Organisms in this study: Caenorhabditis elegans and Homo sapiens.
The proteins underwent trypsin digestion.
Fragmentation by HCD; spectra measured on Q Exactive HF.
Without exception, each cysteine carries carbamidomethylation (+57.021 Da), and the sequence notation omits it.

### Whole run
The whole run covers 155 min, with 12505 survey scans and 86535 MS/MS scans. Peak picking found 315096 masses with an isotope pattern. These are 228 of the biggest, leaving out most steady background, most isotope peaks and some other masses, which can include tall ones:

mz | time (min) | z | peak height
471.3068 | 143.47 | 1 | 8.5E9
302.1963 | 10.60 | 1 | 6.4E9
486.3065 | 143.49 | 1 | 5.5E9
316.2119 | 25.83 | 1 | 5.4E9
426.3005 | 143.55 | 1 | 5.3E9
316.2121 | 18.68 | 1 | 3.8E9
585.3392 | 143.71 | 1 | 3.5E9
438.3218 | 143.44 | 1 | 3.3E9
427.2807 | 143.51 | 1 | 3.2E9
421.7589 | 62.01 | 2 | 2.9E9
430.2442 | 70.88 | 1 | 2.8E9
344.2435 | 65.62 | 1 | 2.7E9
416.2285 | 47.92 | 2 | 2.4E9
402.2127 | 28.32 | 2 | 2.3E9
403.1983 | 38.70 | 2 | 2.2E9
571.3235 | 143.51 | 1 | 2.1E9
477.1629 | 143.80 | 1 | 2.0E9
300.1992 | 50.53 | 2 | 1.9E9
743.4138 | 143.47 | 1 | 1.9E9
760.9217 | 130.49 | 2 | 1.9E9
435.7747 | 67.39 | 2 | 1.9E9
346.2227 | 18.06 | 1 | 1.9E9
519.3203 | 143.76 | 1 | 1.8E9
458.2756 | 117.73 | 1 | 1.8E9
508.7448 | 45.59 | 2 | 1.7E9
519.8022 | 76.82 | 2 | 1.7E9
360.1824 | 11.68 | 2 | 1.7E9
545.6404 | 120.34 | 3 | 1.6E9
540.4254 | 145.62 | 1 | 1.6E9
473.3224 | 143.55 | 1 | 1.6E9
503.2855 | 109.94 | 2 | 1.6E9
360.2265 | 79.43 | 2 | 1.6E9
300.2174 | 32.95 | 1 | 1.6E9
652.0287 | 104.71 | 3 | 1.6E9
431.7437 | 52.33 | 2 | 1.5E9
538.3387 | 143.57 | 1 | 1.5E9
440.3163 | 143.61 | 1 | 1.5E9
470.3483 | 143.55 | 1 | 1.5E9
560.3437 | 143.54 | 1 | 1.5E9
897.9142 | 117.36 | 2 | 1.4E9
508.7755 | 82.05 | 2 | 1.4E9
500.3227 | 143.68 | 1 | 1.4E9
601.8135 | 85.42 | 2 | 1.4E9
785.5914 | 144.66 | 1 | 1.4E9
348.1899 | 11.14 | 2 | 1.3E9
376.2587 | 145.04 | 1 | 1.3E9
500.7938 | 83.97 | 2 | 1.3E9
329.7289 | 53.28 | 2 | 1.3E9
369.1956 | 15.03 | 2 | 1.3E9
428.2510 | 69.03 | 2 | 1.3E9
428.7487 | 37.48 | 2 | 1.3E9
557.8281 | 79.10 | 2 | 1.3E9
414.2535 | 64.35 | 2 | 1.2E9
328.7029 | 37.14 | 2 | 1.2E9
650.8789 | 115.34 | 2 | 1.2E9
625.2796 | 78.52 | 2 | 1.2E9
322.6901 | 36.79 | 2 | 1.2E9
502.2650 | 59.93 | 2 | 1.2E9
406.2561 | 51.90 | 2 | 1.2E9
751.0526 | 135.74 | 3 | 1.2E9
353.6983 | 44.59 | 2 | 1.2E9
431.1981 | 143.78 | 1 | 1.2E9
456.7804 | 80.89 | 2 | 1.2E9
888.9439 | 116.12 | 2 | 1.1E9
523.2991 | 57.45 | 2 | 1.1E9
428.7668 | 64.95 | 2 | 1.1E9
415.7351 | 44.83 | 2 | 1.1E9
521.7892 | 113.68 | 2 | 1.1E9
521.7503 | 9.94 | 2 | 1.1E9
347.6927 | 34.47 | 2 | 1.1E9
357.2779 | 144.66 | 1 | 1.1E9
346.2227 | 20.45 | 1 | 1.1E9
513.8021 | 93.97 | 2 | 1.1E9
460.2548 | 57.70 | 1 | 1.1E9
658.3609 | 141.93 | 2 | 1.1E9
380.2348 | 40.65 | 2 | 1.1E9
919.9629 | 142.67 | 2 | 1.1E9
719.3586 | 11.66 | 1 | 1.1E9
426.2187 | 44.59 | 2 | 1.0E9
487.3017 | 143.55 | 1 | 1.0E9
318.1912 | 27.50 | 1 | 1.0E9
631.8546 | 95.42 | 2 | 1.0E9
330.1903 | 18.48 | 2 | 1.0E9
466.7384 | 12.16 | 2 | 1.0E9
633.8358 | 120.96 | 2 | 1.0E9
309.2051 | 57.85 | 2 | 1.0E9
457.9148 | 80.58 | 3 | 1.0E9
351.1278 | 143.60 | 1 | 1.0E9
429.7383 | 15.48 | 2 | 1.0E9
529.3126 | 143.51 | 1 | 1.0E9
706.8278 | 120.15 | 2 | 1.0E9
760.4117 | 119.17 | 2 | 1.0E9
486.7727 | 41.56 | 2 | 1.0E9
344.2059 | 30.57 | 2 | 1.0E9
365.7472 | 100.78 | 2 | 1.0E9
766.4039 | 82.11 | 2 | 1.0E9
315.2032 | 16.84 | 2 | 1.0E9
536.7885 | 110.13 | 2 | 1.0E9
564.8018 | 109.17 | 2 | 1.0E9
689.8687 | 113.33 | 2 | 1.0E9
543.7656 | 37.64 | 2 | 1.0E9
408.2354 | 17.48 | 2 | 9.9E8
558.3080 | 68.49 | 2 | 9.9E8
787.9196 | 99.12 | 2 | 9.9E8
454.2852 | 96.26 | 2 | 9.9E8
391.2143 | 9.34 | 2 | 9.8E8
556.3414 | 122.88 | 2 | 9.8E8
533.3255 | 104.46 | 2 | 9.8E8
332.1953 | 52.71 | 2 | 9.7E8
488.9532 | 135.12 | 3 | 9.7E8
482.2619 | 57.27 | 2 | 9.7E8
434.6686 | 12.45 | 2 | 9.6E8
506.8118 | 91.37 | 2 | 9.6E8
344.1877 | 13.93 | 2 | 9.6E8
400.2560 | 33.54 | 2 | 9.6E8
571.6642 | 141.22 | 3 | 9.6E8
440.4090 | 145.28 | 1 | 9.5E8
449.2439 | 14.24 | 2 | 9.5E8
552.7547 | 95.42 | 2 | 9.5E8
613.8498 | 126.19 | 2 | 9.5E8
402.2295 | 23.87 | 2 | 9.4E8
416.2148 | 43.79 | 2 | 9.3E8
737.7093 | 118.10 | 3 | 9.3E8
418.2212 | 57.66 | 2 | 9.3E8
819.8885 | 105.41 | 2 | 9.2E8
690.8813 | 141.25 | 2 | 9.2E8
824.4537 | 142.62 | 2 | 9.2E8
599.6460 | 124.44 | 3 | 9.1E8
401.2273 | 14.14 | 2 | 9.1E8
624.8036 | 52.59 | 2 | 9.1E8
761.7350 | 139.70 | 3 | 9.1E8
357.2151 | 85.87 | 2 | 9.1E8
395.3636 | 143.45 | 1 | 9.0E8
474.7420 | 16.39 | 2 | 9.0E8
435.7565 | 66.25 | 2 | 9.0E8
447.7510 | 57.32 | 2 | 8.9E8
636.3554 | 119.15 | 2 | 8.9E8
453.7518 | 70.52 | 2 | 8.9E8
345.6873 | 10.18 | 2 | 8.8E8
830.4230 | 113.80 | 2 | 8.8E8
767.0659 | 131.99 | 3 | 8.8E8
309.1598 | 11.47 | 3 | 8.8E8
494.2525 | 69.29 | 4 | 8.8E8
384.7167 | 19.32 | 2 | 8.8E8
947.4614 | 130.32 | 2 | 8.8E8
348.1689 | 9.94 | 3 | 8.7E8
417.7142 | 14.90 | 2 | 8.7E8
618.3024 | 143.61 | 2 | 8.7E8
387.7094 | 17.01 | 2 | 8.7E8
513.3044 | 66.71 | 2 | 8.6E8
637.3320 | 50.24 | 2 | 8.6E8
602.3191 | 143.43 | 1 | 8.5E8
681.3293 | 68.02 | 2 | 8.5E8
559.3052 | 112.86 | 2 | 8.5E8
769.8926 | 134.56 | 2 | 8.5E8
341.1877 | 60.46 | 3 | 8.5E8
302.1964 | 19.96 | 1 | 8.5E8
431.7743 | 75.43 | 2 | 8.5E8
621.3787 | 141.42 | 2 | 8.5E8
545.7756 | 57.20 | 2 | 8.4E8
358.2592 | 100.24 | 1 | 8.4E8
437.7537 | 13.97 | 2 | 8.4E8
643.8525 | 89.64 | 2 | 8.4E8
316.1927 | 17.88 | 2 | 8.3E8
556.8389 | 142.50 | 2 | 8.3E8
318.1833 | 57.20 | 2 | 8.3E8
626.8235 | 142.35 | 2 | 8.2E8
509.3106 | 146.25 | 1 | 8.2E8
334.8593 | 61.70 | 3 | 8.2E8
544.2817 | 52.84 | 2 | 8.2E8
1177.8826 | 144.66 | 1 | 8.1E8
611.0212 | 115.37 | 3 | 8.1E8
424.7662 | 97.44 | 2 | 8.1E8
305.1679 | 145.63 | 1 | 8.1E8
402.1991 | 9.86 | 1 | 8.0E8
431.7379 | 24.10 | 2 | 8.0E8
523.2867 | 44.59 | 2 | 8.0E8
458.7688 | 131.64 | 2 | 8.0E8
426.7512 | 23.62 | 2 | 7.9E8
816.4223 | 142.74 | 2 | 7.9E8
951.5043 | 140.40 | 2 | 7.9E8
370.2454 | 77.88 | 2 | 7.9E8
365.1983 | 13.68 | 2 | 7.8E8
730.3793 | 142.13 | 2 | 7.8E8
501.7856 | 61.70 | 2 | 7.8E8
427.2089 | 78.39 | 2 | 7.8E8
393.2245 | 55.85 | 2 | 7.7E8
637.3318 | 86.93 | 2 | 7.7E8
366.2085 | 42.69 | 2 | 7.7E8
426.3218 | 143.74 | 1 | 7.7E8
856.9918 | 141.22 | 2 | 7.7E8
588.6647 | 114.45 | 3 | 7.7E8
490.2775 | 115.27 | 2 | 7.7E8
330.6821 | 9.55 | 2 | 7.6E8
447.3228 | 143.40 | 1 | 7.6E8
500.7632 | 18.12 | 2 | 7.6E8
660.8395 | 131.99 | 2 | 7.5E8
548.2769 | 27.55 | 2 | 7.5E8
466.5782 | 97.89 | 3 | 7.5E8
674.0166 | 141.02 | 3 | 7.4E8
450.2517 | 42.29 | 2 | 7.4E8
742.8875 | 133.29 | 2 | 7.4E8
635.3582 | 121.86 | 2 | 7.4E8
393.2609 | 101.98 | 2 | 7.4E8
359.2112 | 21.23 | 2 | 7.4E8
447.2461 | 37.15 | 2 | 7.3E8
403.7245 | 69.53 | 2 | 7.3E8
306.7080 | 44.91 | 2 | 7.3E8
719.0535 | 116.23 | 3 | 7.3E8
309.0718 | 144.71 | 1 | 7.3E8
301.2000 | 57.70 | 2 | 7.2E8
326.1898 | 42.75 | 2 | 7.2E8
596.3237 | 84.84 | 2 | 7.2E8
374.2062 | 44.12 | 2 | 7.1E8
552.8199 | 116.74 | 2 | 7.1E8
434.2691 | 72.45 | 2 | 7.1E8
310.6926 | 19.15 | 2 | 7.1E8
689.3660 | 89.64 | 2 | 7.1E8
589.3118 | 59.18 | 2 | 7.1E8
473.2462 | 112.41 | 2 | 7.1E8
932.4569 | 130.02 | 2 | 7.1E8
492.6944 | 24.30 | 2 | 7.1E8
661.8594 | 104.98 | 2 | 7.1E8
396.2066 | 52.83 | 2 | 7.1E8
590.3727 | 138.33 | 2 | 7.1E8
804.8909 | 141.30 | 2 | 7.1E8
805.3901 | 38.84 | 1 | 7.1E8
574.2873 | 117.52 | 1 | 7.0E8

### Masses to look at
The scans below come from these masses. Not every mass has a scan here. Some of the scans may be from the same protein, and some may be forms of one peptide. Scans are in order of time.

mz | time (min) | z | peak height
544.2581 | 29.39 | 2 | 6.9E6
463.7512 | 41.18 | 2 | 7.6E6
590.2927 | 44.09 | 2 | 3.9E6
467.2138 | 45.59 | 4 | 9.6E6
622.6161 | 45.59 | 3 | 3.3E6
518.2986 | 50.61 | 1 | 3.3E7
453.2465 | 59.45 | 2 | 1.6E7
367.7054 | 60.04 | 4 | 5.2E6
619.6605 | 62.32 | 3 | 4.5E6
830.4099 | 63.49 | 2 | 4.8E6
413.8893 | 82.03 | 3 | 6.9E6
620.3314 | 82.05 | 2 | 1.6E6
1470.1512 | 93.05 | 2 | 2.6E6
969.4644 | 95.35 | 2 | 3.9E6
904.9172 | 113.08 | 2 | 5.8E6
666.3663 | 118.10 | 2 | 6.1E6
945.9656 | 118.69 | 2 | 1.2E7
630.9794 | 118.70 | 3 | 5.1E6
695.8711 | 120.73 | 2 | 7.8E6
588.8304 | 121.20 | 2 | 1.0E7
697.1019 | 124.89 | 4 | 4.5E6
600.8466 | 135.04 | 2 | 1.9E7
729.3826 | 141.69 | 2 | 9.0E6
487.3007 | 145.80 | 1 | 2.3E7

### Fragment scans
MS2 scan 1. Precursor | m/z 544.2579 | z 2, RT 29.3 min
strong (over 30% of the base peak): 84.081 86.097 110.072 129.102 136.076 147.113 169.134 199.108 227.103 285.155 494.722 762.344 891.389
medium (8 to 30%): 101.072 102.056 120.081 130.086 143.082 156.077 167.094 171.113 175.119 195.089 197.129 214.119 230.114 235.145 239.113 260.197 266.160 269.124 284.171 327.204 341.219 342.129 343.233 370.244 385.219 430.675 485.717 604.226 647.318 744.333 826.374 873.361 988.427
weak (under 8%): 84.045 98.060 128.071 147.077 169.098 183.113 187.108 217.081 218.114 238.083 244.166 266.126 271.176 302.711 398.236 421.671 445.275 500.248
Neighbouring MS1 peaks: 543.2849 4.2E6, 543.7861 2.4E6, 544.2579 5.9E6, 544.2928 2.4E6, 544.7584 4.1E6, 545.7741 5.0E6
Interpreted peaks: y8++ 494.722, y1+ 147.113, imm. H 110.072, y1-H2O+ 129.102, y6+ 762.344, y7+ 891.389, int(PE) 227.103, int(PE-CO) 199.108, imm. K-NH3 84.081, a2+ 169.134, y3+ 385.219, y1-NH3+ 130.086, y8-H2O++ 485.717, y2+ 284.171, b2+ 197.129, int(PED) 342.129, int(TH) 239.113, y8+ 988.427, int(PEDFD) 604.226, y5+ 647.318, imm. E 102.056, imm. F 120.081, y6-H2O+ 744.333, y2-H2O+ 266.160, y7-H2O+ 873.361, imm. E-H2O 84.045, y4+ 500.248, int(DT) 217.081
Ranked matches:
#1 VPEDFDTHK: 99%
Source protein: Probable 2-oxoadipate dehydrogenase complex component E1 homolog (ogdh-2, Q23629)

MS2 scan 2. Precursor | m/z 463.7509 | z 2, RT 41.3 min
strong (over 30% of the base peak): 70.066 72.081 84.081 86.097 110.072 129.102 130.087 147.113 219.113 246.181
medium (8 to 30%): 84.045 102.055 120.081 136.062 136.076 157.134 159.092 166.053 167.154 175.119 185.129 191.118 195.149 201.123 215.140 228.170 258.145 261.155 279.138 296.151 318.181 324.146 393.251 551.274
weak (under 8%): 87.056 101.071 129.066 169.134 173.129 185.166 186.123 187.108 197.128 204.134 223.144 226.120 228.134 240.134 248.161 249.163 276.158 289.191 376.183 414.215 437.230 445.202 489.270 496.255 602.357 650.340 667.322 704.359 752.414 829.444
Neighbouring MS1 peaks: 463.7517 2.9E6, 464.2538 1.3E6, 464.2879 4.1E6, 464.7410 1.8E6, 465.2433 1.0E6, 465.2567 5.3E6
Interpreted peaks: y1+ 147.113, imm. H 110.072, y1-H2O+ 129.102, imm. L/I 86.097, imm. V 72.081, y1-NH3+ 130.087, imm. K-NH3 84.081, b2+ 324.146, imm. E 102.055, a2+ 296.151, imm. E-H2O 84.045, y2-H2O+ 258.145, b4+ 551.274, imm. W 159.092, imm. N 87.056, int(WIN) 414.215, b3+ 437.230, y4+ 489.270, b5+ 650.340, y5+ 602.357, y2+ 276.158
Ranked matches:
#1 HWINVEK as its M+1 isotope: 90%
Source protein: Probable 2-oxoadipate dehydrogenase complex component E1 homolog (ogdh-2, Q23629)

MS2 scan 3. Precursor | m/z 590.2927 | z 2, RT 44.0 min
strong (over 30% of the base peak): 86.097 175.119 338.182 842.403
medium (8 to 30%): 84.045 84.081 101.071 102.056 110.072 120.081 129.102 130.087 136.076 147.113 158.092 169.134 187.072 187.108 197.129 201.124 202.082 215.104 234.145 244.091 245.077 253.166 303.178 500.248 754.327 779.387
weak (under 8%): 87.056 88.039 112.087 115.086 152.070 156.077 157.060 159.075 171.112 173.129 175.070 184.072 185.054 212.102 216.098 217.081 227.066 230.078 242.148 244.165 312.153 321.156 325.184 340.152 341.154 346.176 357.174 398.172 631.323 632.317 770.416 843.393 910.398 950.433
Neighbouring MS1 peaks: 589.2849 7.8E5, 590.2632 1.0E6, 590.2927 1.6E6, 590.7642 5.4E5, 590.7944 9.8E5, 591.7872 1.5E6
Interpreted peaks: y2+ 338.182, imm. L/I 86.097, b7+ 842.403, y1+ 175.119, imm. Y 136.076, b4+ 500.248, b2-NH3+ 253.166, y1-NH3+ 158.092, y2-NH3+ 321.156, y7+ 910.398, imm. N 87.056, imm. D 88.039, imm. R-NH3 112.087
Ranked matches:
#1 LRDDLNDYR: 95%
Source protein: Intermediate filament protein ifb-2 (ifb-2, Q19286)

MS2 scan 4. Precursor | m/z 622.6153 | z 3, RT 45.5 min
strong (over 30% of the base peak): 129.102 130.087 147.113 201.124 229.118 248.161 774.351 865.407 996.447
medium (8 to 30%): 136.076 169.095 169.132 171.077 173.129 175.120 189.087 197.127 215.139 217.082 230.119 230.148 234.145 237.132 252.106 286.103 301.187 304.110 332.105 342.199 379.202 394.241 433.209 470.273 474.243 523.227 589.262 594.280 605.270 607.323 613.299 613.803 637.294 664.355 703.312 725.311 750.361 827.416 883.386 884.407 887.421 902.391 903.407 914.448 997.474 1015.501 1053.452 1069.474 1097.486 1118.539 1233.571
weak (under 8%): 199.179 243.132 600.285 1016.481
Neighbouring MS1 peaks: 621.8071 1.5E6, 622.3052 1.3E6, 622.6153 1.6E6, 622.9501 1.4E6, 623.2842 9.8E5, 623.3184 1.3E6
Interpreted peaks: b2+ 201.124, y1+ 147.113, y1-H2O+ 129.102, y1-NH3+ 130.087, a2+ 173.129, y2+ 234.145, y8+ 914.448, y4+ 470.273, y10+ 1118.539, imm. Y 136.076, y6+ 664.355, y7+ 827.416, y11+ 1233.571
Ranked matches:
#1 ISTDSEDGFSYGHHVSK: 99%
Source protein: PSP proline-rich domain-containing protein (sftb-2, O16997)

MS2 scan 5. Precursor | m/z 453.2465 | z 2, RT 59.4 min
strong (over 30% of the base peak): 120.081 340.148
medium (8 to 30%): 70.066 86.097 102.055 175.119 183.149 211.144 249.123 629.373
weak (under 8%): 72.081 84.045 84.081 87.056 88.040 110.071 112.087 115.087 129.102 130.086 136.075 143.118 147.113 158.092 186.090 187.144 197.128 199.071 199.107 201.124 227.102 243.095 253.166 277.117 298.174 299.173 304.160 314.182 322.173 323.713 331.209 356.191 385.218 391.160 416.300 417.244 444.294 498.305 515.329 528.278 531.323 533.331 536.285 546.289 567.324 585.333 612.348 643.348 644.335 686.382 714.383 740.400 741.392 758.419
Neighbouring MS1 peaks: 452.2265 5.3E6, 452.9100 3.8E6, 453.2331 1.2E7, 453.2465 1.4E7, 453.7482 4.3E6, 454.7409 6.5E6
Interpreted peaks: imm. F 120.081, imm. L/I 86.097, y6+ 629.373, a2+ 249.123, y1+ 175.119, imm. E 102.055, b2+ 277.117, y3+ 331.209, y7+ 758.419, y4+ 444.294, imm. E-H2O 84.045, imm. V 72.081, y5+ 515.329, y1-NH3+ 158.092, imm. N 87.056, y6-NH3+ 612.348, y7-NH3+ 741.392, int(NAL) 299.173, y5-NH3+ 498.305, b3+ 391.160, imm. R-NH3 112.087, int(NALG) 356.191, y7-H2O+ 740.400, y3-NH3+ 314.182
Ranked matches:
#1 FENALGVR: 99%
Source protein: Probable 2-oxoadipate dehydrogenase complex component E1 homolog (ogdh-2, Q23629)

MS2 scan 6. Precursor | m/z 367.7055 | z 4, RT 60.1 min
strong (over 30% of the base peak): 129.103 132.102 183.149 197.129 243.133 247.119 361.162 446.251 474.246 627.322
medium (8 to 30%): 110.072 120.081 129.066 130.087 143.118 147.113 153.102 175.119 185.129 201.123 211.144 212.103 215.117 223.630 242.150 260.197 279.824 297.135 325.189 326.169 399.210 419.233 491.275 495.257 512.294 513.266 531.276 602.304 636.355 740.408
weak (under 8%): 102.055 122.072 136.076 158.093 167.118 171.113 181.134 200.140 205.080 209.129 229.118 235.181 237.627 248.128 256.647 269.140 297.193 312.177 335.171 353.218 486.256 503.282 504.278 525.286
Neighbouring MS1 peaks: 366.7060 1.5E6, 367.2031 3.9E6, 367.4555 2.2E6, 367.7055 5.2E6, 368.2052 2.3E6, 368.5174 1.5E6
Interpreted peaks: y5+ 627.322, y1+ 175.119, y4+ 512.294, b5+ 531.276, imm. H 110.072, y6+ 740.408, b5-H2O+ 513.266, y3+ 399.210, y7++ 419.233, b3-NH3+ 326.169, y7+++ 279.824, b2-NH3+ 211.144, b3-H2O+ 325.189, a5+ 503.282, y2+ 312.177, y4++ 256.647, y1-NH3+ 158.093
Ranked matches:
#1 KVDSTVPIDISHR as its M+1 isotope: 99%
Source protein: Probable 2-oxoadipate dehydrogenase complex component E1 homolog (ogdh-2, Q23629)

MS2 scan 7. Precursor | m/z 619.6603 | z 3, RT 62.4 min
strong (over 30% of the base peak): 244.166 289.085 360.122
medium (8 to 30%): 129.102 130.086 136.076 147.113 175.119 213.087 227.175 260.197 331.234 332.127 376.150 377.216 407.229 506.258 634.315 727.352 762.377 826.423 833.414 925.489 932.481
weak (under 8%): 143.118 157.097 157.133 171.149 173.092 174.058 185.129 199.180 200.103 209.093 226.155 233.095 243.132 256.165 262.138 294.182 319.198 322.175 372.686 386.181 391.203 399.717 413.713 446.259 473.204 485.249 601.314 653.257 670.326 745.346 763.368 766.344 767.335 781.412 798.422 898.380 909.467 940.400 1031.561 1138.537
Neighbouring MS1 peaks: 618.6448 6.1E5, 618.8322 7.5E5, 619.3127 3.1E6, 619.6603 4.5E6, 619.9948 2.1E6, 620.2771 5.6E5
Interpreted peaks: y7+ 833.414, b8+ 826.423, y6+ 762.377, b9+ 925.489, b7+ 727.352, y5+ 634.315, y8+ 932.481, y3+ 377.216, y1+ 175.119, y4+ 506.258, y9+ 1031.561, a8+ 798.422, b3+ 386.181, b4+ 485.249, y6-NH3+ 745.346, y6-H2O++ 372.686, b4++ 243.132, b8++ 413.713, b6+ 670.326, int(GVV) 256.165
Ranked matches:
#1 FTHVGQGVVVAQQETTR: 99%
Source protein: Intermediate filament protein ifb-2 (ifb-2, Q19286)

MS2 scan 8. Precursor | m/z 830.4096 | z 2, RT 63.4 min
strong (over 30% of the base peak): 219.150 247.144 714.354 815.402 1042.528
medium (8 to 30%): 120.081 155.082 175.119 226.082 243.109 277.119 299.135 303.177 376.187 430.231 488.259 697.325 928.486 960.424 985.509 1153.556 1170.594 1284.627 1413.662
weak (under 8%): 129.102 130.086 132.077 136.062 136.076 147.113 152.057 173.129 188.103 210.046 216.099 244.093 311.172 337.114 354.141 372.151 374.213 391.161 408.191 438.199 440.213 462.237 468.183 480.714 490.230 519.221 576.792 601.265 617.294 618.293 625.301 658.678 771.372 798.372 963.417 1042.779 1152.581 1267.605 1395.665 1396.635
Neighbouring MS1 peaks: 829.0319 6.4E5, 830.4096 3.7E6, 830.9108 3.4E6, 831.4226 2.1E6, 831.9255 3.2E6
Interpreted peaks: y6+ 714.354, y10+ 1042.528, y7+ 815.402, a2+ 219.150, b2+ 247.144, imm. F 120.081, y9+ 985.509, y1+ 175.119, y11+ 1170.594, y4+ 488.259, y12+ 1284.627, int(NQ) 243.109, int(EN-H2O) 226.082, y8+ 928.486, int(FE) 277.119, y11-NH3+ 1153.556, y13+ 1413.662, y6-NH3+ 697.325, b3+ 376.187, y2+ 303.177, int(FEN) 391.161, int(EN) 244.093, b4+ 490.230, b5+ 618.293, y13-NH3+ 1396.635, int(ENQ-H2O) 354.141, int(ENQ) 372.151, y3+ 374.213, int(EN-CO) 216.099, y5+ 617.294, int(FENQ) 519.221, y12-NH3+ 1267.605, y11-H2O++ 576.792, b5-NH3+ 601.265, y11-H2O+ 1152.581, y7-NH3+ 798.372, y13-H2O+ 1395.665, a4+ 462.237
Ranked matches:
#1 VFENQGGLTPENAQR: 99%
Source protein: Probable 2-oxoadipate dehydrogenase complex component E1 homolog (ogdh-2, Q23629)

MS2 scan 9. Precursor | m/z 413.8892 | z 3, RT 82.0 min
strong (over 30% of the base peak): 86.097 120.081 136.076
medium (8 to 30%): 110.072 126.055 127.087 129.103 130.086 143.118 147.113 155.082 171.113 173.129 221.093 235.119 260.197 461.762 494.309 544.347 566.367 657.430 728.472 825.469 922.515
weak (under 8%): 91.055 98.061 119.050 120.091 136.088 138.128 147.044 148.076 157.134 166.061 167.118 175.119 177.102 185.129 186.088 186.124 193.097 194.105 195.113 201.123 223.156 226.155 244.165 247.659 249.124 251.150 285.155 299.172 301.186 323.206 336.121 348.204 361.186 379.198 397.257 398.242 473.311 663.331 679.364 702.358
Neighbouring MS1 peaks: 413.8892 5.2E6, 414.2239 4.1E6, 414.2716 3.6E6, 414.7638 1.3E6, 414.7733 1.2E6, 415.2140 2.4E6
Interpreted peaks: imm. Y 136.076, imm. F 120.081, imm. L/I 86.097, int(PH) 235.119, y4+ 494.309, int(GP-CO) 127.087, y1+ 147.113, imm. H 110.072, int(GP) 155.082, y1-H2O+ 129.103, y2+ 260.197, y7+ 825.469, y8++ 461.762, b2+ 221.093, y1-NH3+ 130.086, y8+ 922.515, a2+ 193.097, y3+ 397.257, int(PPPS) 379.198, y4++ 247.659, int(PHI) 348.204, int(PP) 195.113, int(PP-CO) 167.118, int(PPSFPH) 663.331, int(HI) 251.150, int(HI-CO) 223.156
Ranked matches:
#1 YGPPPSFPHIK: 99%
Source protein: PSP proline-rich domain-containing protein (sftb-2, O16997)

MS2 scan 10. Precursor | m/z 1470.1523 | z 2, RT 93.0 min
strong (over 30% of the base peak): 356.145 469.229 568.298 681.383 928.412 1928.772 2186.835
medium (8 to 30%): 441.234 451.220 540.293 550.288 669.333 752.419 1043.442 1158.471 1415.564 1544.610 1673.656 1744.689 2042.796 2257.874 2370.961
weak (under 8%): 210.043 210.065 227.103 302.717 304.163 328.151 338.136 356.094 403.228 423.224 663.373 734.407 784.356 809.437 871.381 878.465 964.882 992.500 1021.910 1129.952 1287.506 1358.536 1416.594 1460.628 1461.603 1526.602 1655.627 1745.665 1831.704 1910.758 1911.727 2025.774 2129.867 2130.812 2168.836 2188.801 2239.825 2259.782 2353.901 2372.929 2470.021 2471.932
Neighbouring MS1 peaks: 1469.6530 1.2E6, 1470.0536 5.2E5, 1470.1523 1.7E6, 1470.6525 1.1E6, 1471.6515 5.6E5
Interpreted peaks: none made
Ranked matches: unassigned

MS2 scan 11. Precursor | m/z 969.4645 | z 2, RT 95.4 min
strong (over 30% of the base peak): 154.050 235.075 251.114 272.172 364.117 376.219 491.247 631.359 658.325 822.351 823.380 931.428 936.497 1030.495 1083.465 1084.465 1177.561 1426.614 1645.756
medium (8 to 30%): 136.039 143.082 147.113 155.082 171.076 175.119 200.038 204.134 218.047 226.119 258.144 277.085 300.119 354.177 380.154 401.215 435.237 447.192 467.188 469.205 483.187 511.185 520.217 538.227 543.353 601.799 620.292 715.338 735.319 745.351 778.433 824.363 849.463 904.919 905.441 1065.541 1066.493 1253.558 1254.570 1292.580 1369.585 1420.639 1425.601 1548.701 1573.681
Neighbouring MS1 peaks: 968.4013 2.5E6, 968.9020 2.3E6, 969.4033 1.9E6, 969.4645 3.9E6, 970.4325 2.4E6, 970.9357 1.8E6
Interpreted peaks: y14++ 823.380, y2+ 272.172, y7+ 931.428, y5+ 658.325, y14+ 1645.756, y9+ 1177.561, y8+ 1030.495, int(PGAQD) 469.205, y10+ 1292.580, int(PGAQ) 354.177, y6+ 745.351, int(PGA) 226.119, y1+ 175.119, y13+ 1548.701, y3+ 401.215, y11+ 1420.639, b14-H2O++ 824.363, y15++ 904.919
Ranked matches:
#1 KYPGAQDFVWSQEEPR as its M+1 isotope: 99%
Source protein: Probable 2-oxoadipate dehydrogenase complex component E1 homolog (ogdh-2, Q23629)

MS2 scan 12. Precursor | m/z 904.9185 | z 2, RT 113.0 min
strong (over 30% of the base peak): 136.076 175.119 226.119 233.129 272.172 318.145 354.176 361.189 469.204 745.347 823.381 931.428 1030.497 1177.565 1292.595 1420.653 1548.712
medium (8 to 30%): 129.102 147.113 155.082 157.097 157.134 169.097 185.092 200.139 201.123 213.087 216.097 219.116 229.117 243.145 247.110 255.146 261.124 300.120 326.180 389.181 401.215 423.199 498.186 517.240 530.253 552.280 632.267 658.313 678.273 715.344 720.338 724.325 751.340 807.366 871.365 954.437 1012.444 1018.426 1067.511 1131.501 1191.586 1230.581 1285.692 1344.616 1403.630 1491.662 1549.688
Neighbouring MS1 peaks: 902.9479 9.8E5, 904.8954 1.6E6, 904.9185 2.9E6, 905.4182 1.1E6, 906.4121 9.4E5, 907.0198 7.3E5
Interpreted peaks: y7+ 931.428, y2+ 272.172, y10+ 1292.595, imm. Y 136.076, y13+ 1548.712, y6+ 745.347, y9+ 1177.565, y1+ 175.119, y8+ 1030.497, y14++ 823.381, int(PGA) 226.119, int(PGAQD) 469.204, int(PGAQ) 354.176, y11+ 1420.653, a2+ 233.129, a4+ 361.189, b3+ 318.145, b2+ 261.124, int(PG) 155.082, y3+ 401.215, y5+ 658.313, b4+ 389.181, y4+ 530.253, int(SQ) 216.097, b6+ 632.267, y2-NH3+ 255.146, b5+ 517.240, y11-NH3+ 1403.630
Ranked matches:
#1 YPGAQDFVWSQEEPR: 99%
Source protein: Probable 2-oxoadipate dehydrogenase complex component E1 homolog (ogdh-2, Q23629)

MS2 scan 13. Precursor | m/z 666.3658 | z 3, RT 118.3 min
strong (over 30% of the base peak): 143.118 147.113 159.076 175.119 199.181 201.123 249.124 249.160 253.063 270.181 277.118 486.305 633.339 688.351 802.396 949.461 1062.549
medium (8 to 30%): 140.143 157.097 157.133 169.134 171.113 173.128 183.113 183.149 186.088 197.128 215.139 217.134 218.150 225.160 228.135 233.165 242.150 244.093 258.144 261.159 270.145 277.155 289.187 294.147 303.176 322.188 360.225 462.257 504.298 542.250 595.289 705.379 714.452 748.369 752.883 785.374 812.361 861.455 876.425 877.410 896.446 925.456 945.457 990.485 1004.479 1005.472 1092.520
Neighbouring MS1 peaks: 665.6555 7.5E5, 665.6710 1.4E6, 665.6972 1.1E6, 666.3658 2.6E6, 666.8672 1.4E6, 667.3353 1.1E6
Interpreted peaks: b11-H2O++ 688.351, y1+ 147.113, b5+ 633.339, y2-NH3+ 201.123, b4+ 504.298, b3++ 217.134, b7+ 876.425, b12-NH3++ 752.883, b8+ 1004.479, y2+ 218.150, y7+ 714.452, y3+ 289.187, y4+ 360.225
Ranked matches:
#1 RLYAEQDQLYLQLAAAK as its M+3 isotope: 99%
Source protein: Intermediate filament protein ifb-2 (ifb-2, Q19286)

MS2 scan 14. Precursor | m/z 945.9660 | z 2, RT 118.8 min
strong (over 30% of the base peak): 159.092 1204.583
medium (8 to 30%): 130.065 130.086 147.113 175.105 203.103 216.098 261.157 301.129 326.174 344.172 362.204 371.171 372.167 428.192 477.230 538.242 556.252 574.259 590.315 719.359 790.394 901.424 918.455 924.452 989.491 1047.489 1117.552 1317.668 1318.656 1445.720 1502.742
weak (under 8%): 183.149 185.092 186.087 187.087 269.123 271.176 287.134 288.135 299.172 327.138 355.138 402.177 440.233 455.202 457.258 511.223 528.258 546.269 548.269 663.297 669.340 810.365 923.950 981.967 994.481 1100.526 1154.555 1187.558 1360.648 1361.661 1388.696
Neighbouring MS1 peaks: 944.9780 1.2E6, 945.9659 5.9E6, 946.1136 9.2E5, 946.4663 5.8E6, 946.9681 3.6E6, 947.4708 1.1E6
Interpreted peaks: imm. W 159.092, y11+ 1204.583, y9+ 989.491, y4+ 477.230, y5+ 590.315, y3+ 362.204, y7+ 790.394, y15+ 1502.742, y12+ 1317.668, int(WGGA) 372.167, b6-H2O+ 556.252, y6+ 719.359, int(WGG) 301.129, y2+ 261.157, y8+ 918.455, y1-NH3+ 130.086, b3-H2O+ 371.171, y10+ 1117.552, b4-H2O+ 428.192, y14+ 1445.720, b2+ 203.103, int(SQ) 216.098, y1+ 147.113, b6+ 574.259, y8-NH3+ 901.424, b2-H2O+ 185.092, int(TW) 288.135, int(GGAI) 299.172, y10-NH3+ 1100.526, b7-H2O+ 669.340, y11-NH3+ 1187.558, int(SQA) 287.134, y13+ 1388.696, a6+ 546.269, int(TWGG) 402.177, int(SQA-H2O) 269.123, b12-H2O+ 1154.555, int(GGA) 186.087
Ranked matches:
#1 TTWGGAISQAQAELDTNK: 99%
Source protein: Intermediate filament protein ifb-2 (ifb-2, Q19286)

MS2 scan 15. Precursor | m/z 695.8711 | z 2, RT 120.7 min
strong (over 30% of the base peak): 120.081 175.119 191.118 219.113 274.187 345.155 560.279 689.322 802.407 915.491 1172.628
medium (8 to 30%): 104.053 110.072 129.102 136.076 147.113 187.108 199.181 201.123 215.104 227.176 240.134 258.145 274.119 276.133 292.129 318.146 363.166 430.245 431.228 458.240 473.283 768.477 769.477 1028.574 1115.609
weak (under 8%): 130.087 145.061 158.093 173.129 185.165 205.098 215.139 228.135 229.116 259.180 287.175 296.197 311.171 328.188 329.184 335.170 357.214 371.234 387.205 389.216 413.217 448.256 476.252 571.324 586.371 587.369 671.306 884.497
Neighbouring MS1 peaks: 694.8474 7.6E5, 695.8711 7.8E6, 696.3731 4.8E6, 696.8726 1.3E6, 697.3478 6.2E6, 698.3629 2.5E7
Interpreted peaks: y2+ 274.187, y8+ 915.491, a2+ 191.118, y7+ 802.407, imm. F 120.081, b2+ 219.113, y6+ 689.322, y5+ 560.279, b4-H2O+ 345.155, y1+ 175.119, y11+ 1172.628, y9+ 1028.574, int(GSI-H2O) 240.134, b3+ 276.133, int(DV-CO) 187.108, b4+ 363.166, int(GSI) 258.145, int(SI) 201.123, int(FGS-H2O) 274.119, int(IL) 227.176, int(DV) 215.104, int(IL-CO) 199.181, y10+ 1115.609, int(FGS) 292.129, a5+ 448.256, int(SI-CO) 173.129, b5+ 476.252, int(GS) 145.061, int(FG) 205.098, b6-H2O+ 571.324, a4+ 335.170, y1-NH3+ 158.093, y3+ 389.216, y6-H2O+ 671.306
Ranked matches:
#1 AFGSILLEGNDVR: 99%
Source protein: Probable 2-oxoadipate dehydrogenase complex component E1 homolog (ogdh-2, Q23629)

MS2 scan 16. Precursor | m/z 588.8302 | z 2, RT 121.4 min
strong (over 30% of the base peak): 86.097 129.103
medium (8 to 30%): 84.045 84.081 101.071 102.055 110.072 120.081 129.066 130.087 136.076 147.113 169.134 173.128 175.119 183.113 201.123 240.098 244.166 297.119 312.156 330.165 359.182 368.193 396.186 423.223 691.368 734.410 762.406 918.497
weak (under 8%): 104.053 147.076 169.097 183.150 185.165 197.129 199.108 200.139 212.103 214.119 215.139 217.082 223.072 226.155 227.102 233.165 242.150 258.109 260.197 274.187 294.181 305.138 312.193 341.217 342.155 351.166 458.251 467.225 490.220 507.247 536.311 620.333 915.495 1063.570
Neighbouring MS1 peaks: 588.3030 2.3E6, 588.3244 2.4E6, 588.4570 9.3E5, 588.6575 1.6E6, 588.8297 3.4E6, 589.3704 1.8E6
Interpreted peaks: imm. L/I 86.097, y1-H2O+ 129.103, y6+ 734.410, b3-H2O+ 312.156, imm. E 102.055, imm. F 120.081, y1+ 147.113, b2+ 201.123, a2+ 173.128, b2-H2O+ 183.113, imm. E-H2O 84.045, imm. K-NH3 84.081, b3+ 330.165, y1-NH3+ 130.087, y3+ 423.223, int(IPT) 312.193, int(IPT-H2O) 294.181, y5-NH3+ 620.333, y4+ 536.311, y9+ 1063.570
Ranked matches:
#1 ISEIPTLFEK: 98%
Source protein: Macro domain-containing protein (B0035.3, Q17432)

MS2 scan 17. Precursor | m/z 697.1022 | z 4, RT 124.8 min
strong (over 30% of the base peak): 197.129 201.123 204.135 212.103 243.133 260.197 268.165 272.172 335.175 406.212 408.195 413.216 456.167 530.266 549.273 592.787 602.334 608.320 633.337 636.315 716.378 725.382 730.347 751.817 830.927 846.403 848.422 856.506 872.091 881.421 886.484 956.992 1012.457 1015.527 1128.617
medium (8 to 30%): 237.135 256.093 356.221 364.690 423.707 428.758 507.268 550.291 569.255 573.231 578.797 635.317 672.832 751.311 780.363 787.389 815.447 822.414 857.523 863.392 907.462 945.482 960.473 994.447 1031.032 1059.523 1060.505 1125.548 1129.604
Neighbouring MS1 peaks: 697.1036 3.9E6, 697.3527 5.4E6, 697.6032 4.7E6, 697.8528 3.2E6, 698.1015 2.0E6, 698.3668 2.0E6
Interpreted peaks: y6+ 602.334, y4+ 406.212, y2+ 204.135, y3+ 335.175, y16++ 830.927, y7+ 716.378, int(PN) 212.103, y14++ 725.382, y10+ 1015.527, y12++ 633.337, b9+ 881.421, b10+ 1012.457, y11+ 1128.617, int(VT) 201.123, int(LE) 243.133, int(PV) 197.129, int(PVA) 268.165, y9+ 886.484, int(VH) 237.135, y16-NH3++ 822.414, b11+ 1125.548, b10-H2O+ 994.447, y8+ 815.447, int(PSHLEA) 635.317, b3-H2O+ 256.093, b9-H2O+ 863.392, b8+ 780.363
Ranked matches:
#1 GSEGNVHVTMLPNPSHLEAVNPVAMGK: 99%
Source protein: Probable 2-oxoadipate dehydrogenase complex component E1 homolog (ogdh-2, Q23629)

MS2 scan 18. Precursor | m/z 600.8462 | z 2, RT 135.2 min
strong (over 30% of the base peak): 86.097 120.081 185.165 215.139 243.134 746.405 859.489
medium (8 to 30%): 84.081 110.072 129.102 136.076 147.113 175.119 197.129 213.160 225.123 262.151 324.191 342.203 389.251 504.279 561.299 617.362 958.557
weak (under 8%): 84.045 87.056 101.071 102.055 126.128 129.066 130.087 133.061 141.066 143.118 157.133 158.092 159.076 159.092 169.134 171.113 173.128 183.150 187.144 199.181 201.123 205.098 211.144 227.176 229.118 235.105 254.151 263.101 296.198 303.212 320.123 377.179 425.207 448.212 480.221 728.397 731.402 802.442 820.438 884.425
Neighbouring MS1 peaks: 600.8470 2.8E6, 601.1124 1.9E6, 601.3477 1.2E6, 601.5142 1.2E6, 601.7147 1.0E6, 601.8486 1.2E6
Interpreted peaks: imm. L/I 86.097, a2+ 215.139, b2+ 243.134, y7+ 859.489, y6+ 746.405, int(LV-CO) 185.165, y5+ 617.362, y3+ 389.251, y1+ 175.119, y8+ 958.557, int(LV) 213.160, b3+ 342.203, b2-H2O+ 225.123, y4+ 504.279, b3-H2O+ 324.191, imm. E-H2O 84.045, int(LD-CO) 201.123, a1+ 102.055, int(LD) 229.118, y6-H2O+ 728.397, y1-NH3+ 158.092
Ranked matches:
#1 ELVIELDTLR: 99%
Source protein: Intermediate filament protein ifb-2 (ifb-2, Q19286)

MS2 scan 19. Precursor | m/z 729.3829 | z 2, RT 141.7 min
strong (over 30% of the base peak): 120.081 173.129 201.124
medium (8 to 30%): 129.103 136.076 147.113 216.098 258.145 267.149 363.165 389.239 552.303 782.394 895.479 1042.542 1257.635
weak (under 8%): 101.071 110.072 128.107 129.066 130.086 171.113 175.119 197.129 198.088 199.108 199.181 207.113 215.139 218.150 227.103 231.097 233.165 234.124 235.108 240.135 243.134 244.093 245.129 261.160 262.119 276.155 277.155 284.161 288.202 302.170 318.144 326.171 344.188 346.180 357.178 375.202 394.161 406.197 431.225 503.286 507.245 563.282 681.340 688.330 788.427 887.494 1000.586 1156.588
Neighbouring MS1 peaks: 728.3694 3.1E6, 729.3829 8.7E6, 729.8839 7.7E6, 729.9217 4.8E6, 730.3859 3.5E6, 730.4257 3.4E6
Interpreted peaks: a2+ 173.129, imm. F 120.081, b2+ 201.124, int(TN) 216.098, y6+ 782.394, y7+ 895.479, y4+ 552.303, y1+ 147.113, int(TNF) 363.165, y1-H2O+ 129.103, y10+ 1257.635, y8+ 1042.542, imm. Y 136.076, y2-H2O+ 258.145, y3+ 389.239, y2+ 276.155, int(TEY) 394.161, y5+ 681.340, int(LTEY) 507.245, y9+ 1156.588, y1-NH3+ 130.086, b3+ 302.170, int(TE) 231.097, int(LT) 215.139, int(FL-CO) 233.165, int(EYL) 406.197, int(NF-CO) 234.124, b5+ 563.282, int(LT-H2O) 197.129, int(NF) 262.119, int(LE) 243.134, int(FL) 261.160, b3-H2O+ 284.161, int(NFL) 375.202, int(TN-H2O) 198.088, int(YL) 277.155
Ranked matches:
#1 TVTNFLTEYLEK: 99%
Source protein: Macro domain-containing protein (B0035.3, Q17432)

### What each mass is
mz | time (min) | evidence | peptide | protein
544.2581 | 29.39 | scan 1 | VPEDFDTHK | ogdh-2
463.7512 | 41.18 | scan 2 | HWINVEK as its M+1 isotope | ogdh-2
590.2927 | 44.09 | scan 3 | LRDDLNDYR | ifb-2
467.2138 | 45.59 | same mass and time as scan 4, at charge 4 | ISTDSEDGFSYGHHVSK | sftb-2
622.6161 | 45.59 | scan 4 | ISTDSEDGFSYGHHVSK | sftb-2
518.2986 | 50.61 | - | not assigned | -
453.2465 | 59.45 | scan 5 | FENALGVR | ogdh-2
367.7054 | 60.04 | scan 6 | KVDSTVPIDISHR as its M+1 isotope | ogdh-2
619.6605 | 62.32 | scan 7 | FTHVGQGVVVAQQETTR | ifb-2
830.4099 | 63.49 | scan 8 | VFENQGGLTPENAQR | ogdh-2
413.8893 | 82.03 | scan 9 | YGPPPSFPHIK | sftb-2
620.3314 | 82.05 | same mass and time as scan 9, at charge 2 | YGPPPSFPHIK | sftb-2
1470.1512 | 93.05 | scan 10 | not assigned | -
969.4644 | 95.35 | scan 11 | KYPGAQDFVWSQEEPR as its M+1 isotope | ogdh-2
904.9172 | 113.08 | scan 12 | YPGAQDFVWSQEEPR | ogdh-2
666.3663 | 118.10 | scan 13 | RLYAEQDQLYLQLAAAK as its M+3 isotope | ifb-2
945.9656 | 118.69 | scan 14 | TTWGGAISQAQAELDTNK | ifb-2
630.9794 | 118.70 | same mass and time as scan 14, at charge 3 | TTWGGAISQAQAELDTNK | ifb-2
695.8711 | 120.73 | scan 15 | AFGSILLEGNDVR | ogdh-2
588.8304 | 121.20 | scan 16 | ISEIPTLFEK | Macro domain-containing protein (Q17432)
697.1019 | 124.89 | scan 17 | GSEGNVHVTMLPNPSHLEAVNPVAMGK | ogdh-2
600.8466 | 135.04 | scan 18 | ELVIELDTLR | ifb-2
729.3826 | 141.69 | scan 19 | TVTNFLTEYLEK | Macro domain-containing protein (Q17432)
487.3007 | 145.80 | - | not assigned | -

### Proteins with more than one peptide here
- Scans 1, 2, 5, 6, 8, 11, 12, 15 and 17: 9 peptides of Probable 2-oxoadipate dehydrogenase complex component E1 homolog (ogdh-2, Q23629). These scans cover residues 41-55, 263-289, 484-496, 531-539, 568-580, 805-811, 844-859 and 871-878 of its 911 residues.
- Scans 3, 7, 13, 14 and 18: 5 peptides of Intermediate filament protein ifb-2 (ifb-2, Q19286). These scans cover residues 66-75, 117-125, 140-157, 169-185 and 388-404 of its 543 residues.
- Scans 4 and 9: 2 peptides of PSP proline-rich domain-containing protein (sftb-2, O16997). These scans cover residues 98-114 and 337-347 of its 602 residues.
- Scans 16 and 19: 2 peptides of Macro domain-containing protein (B0035.3, Q17432). These scans cover residues 6-15 and 156-167 of its 203 residues.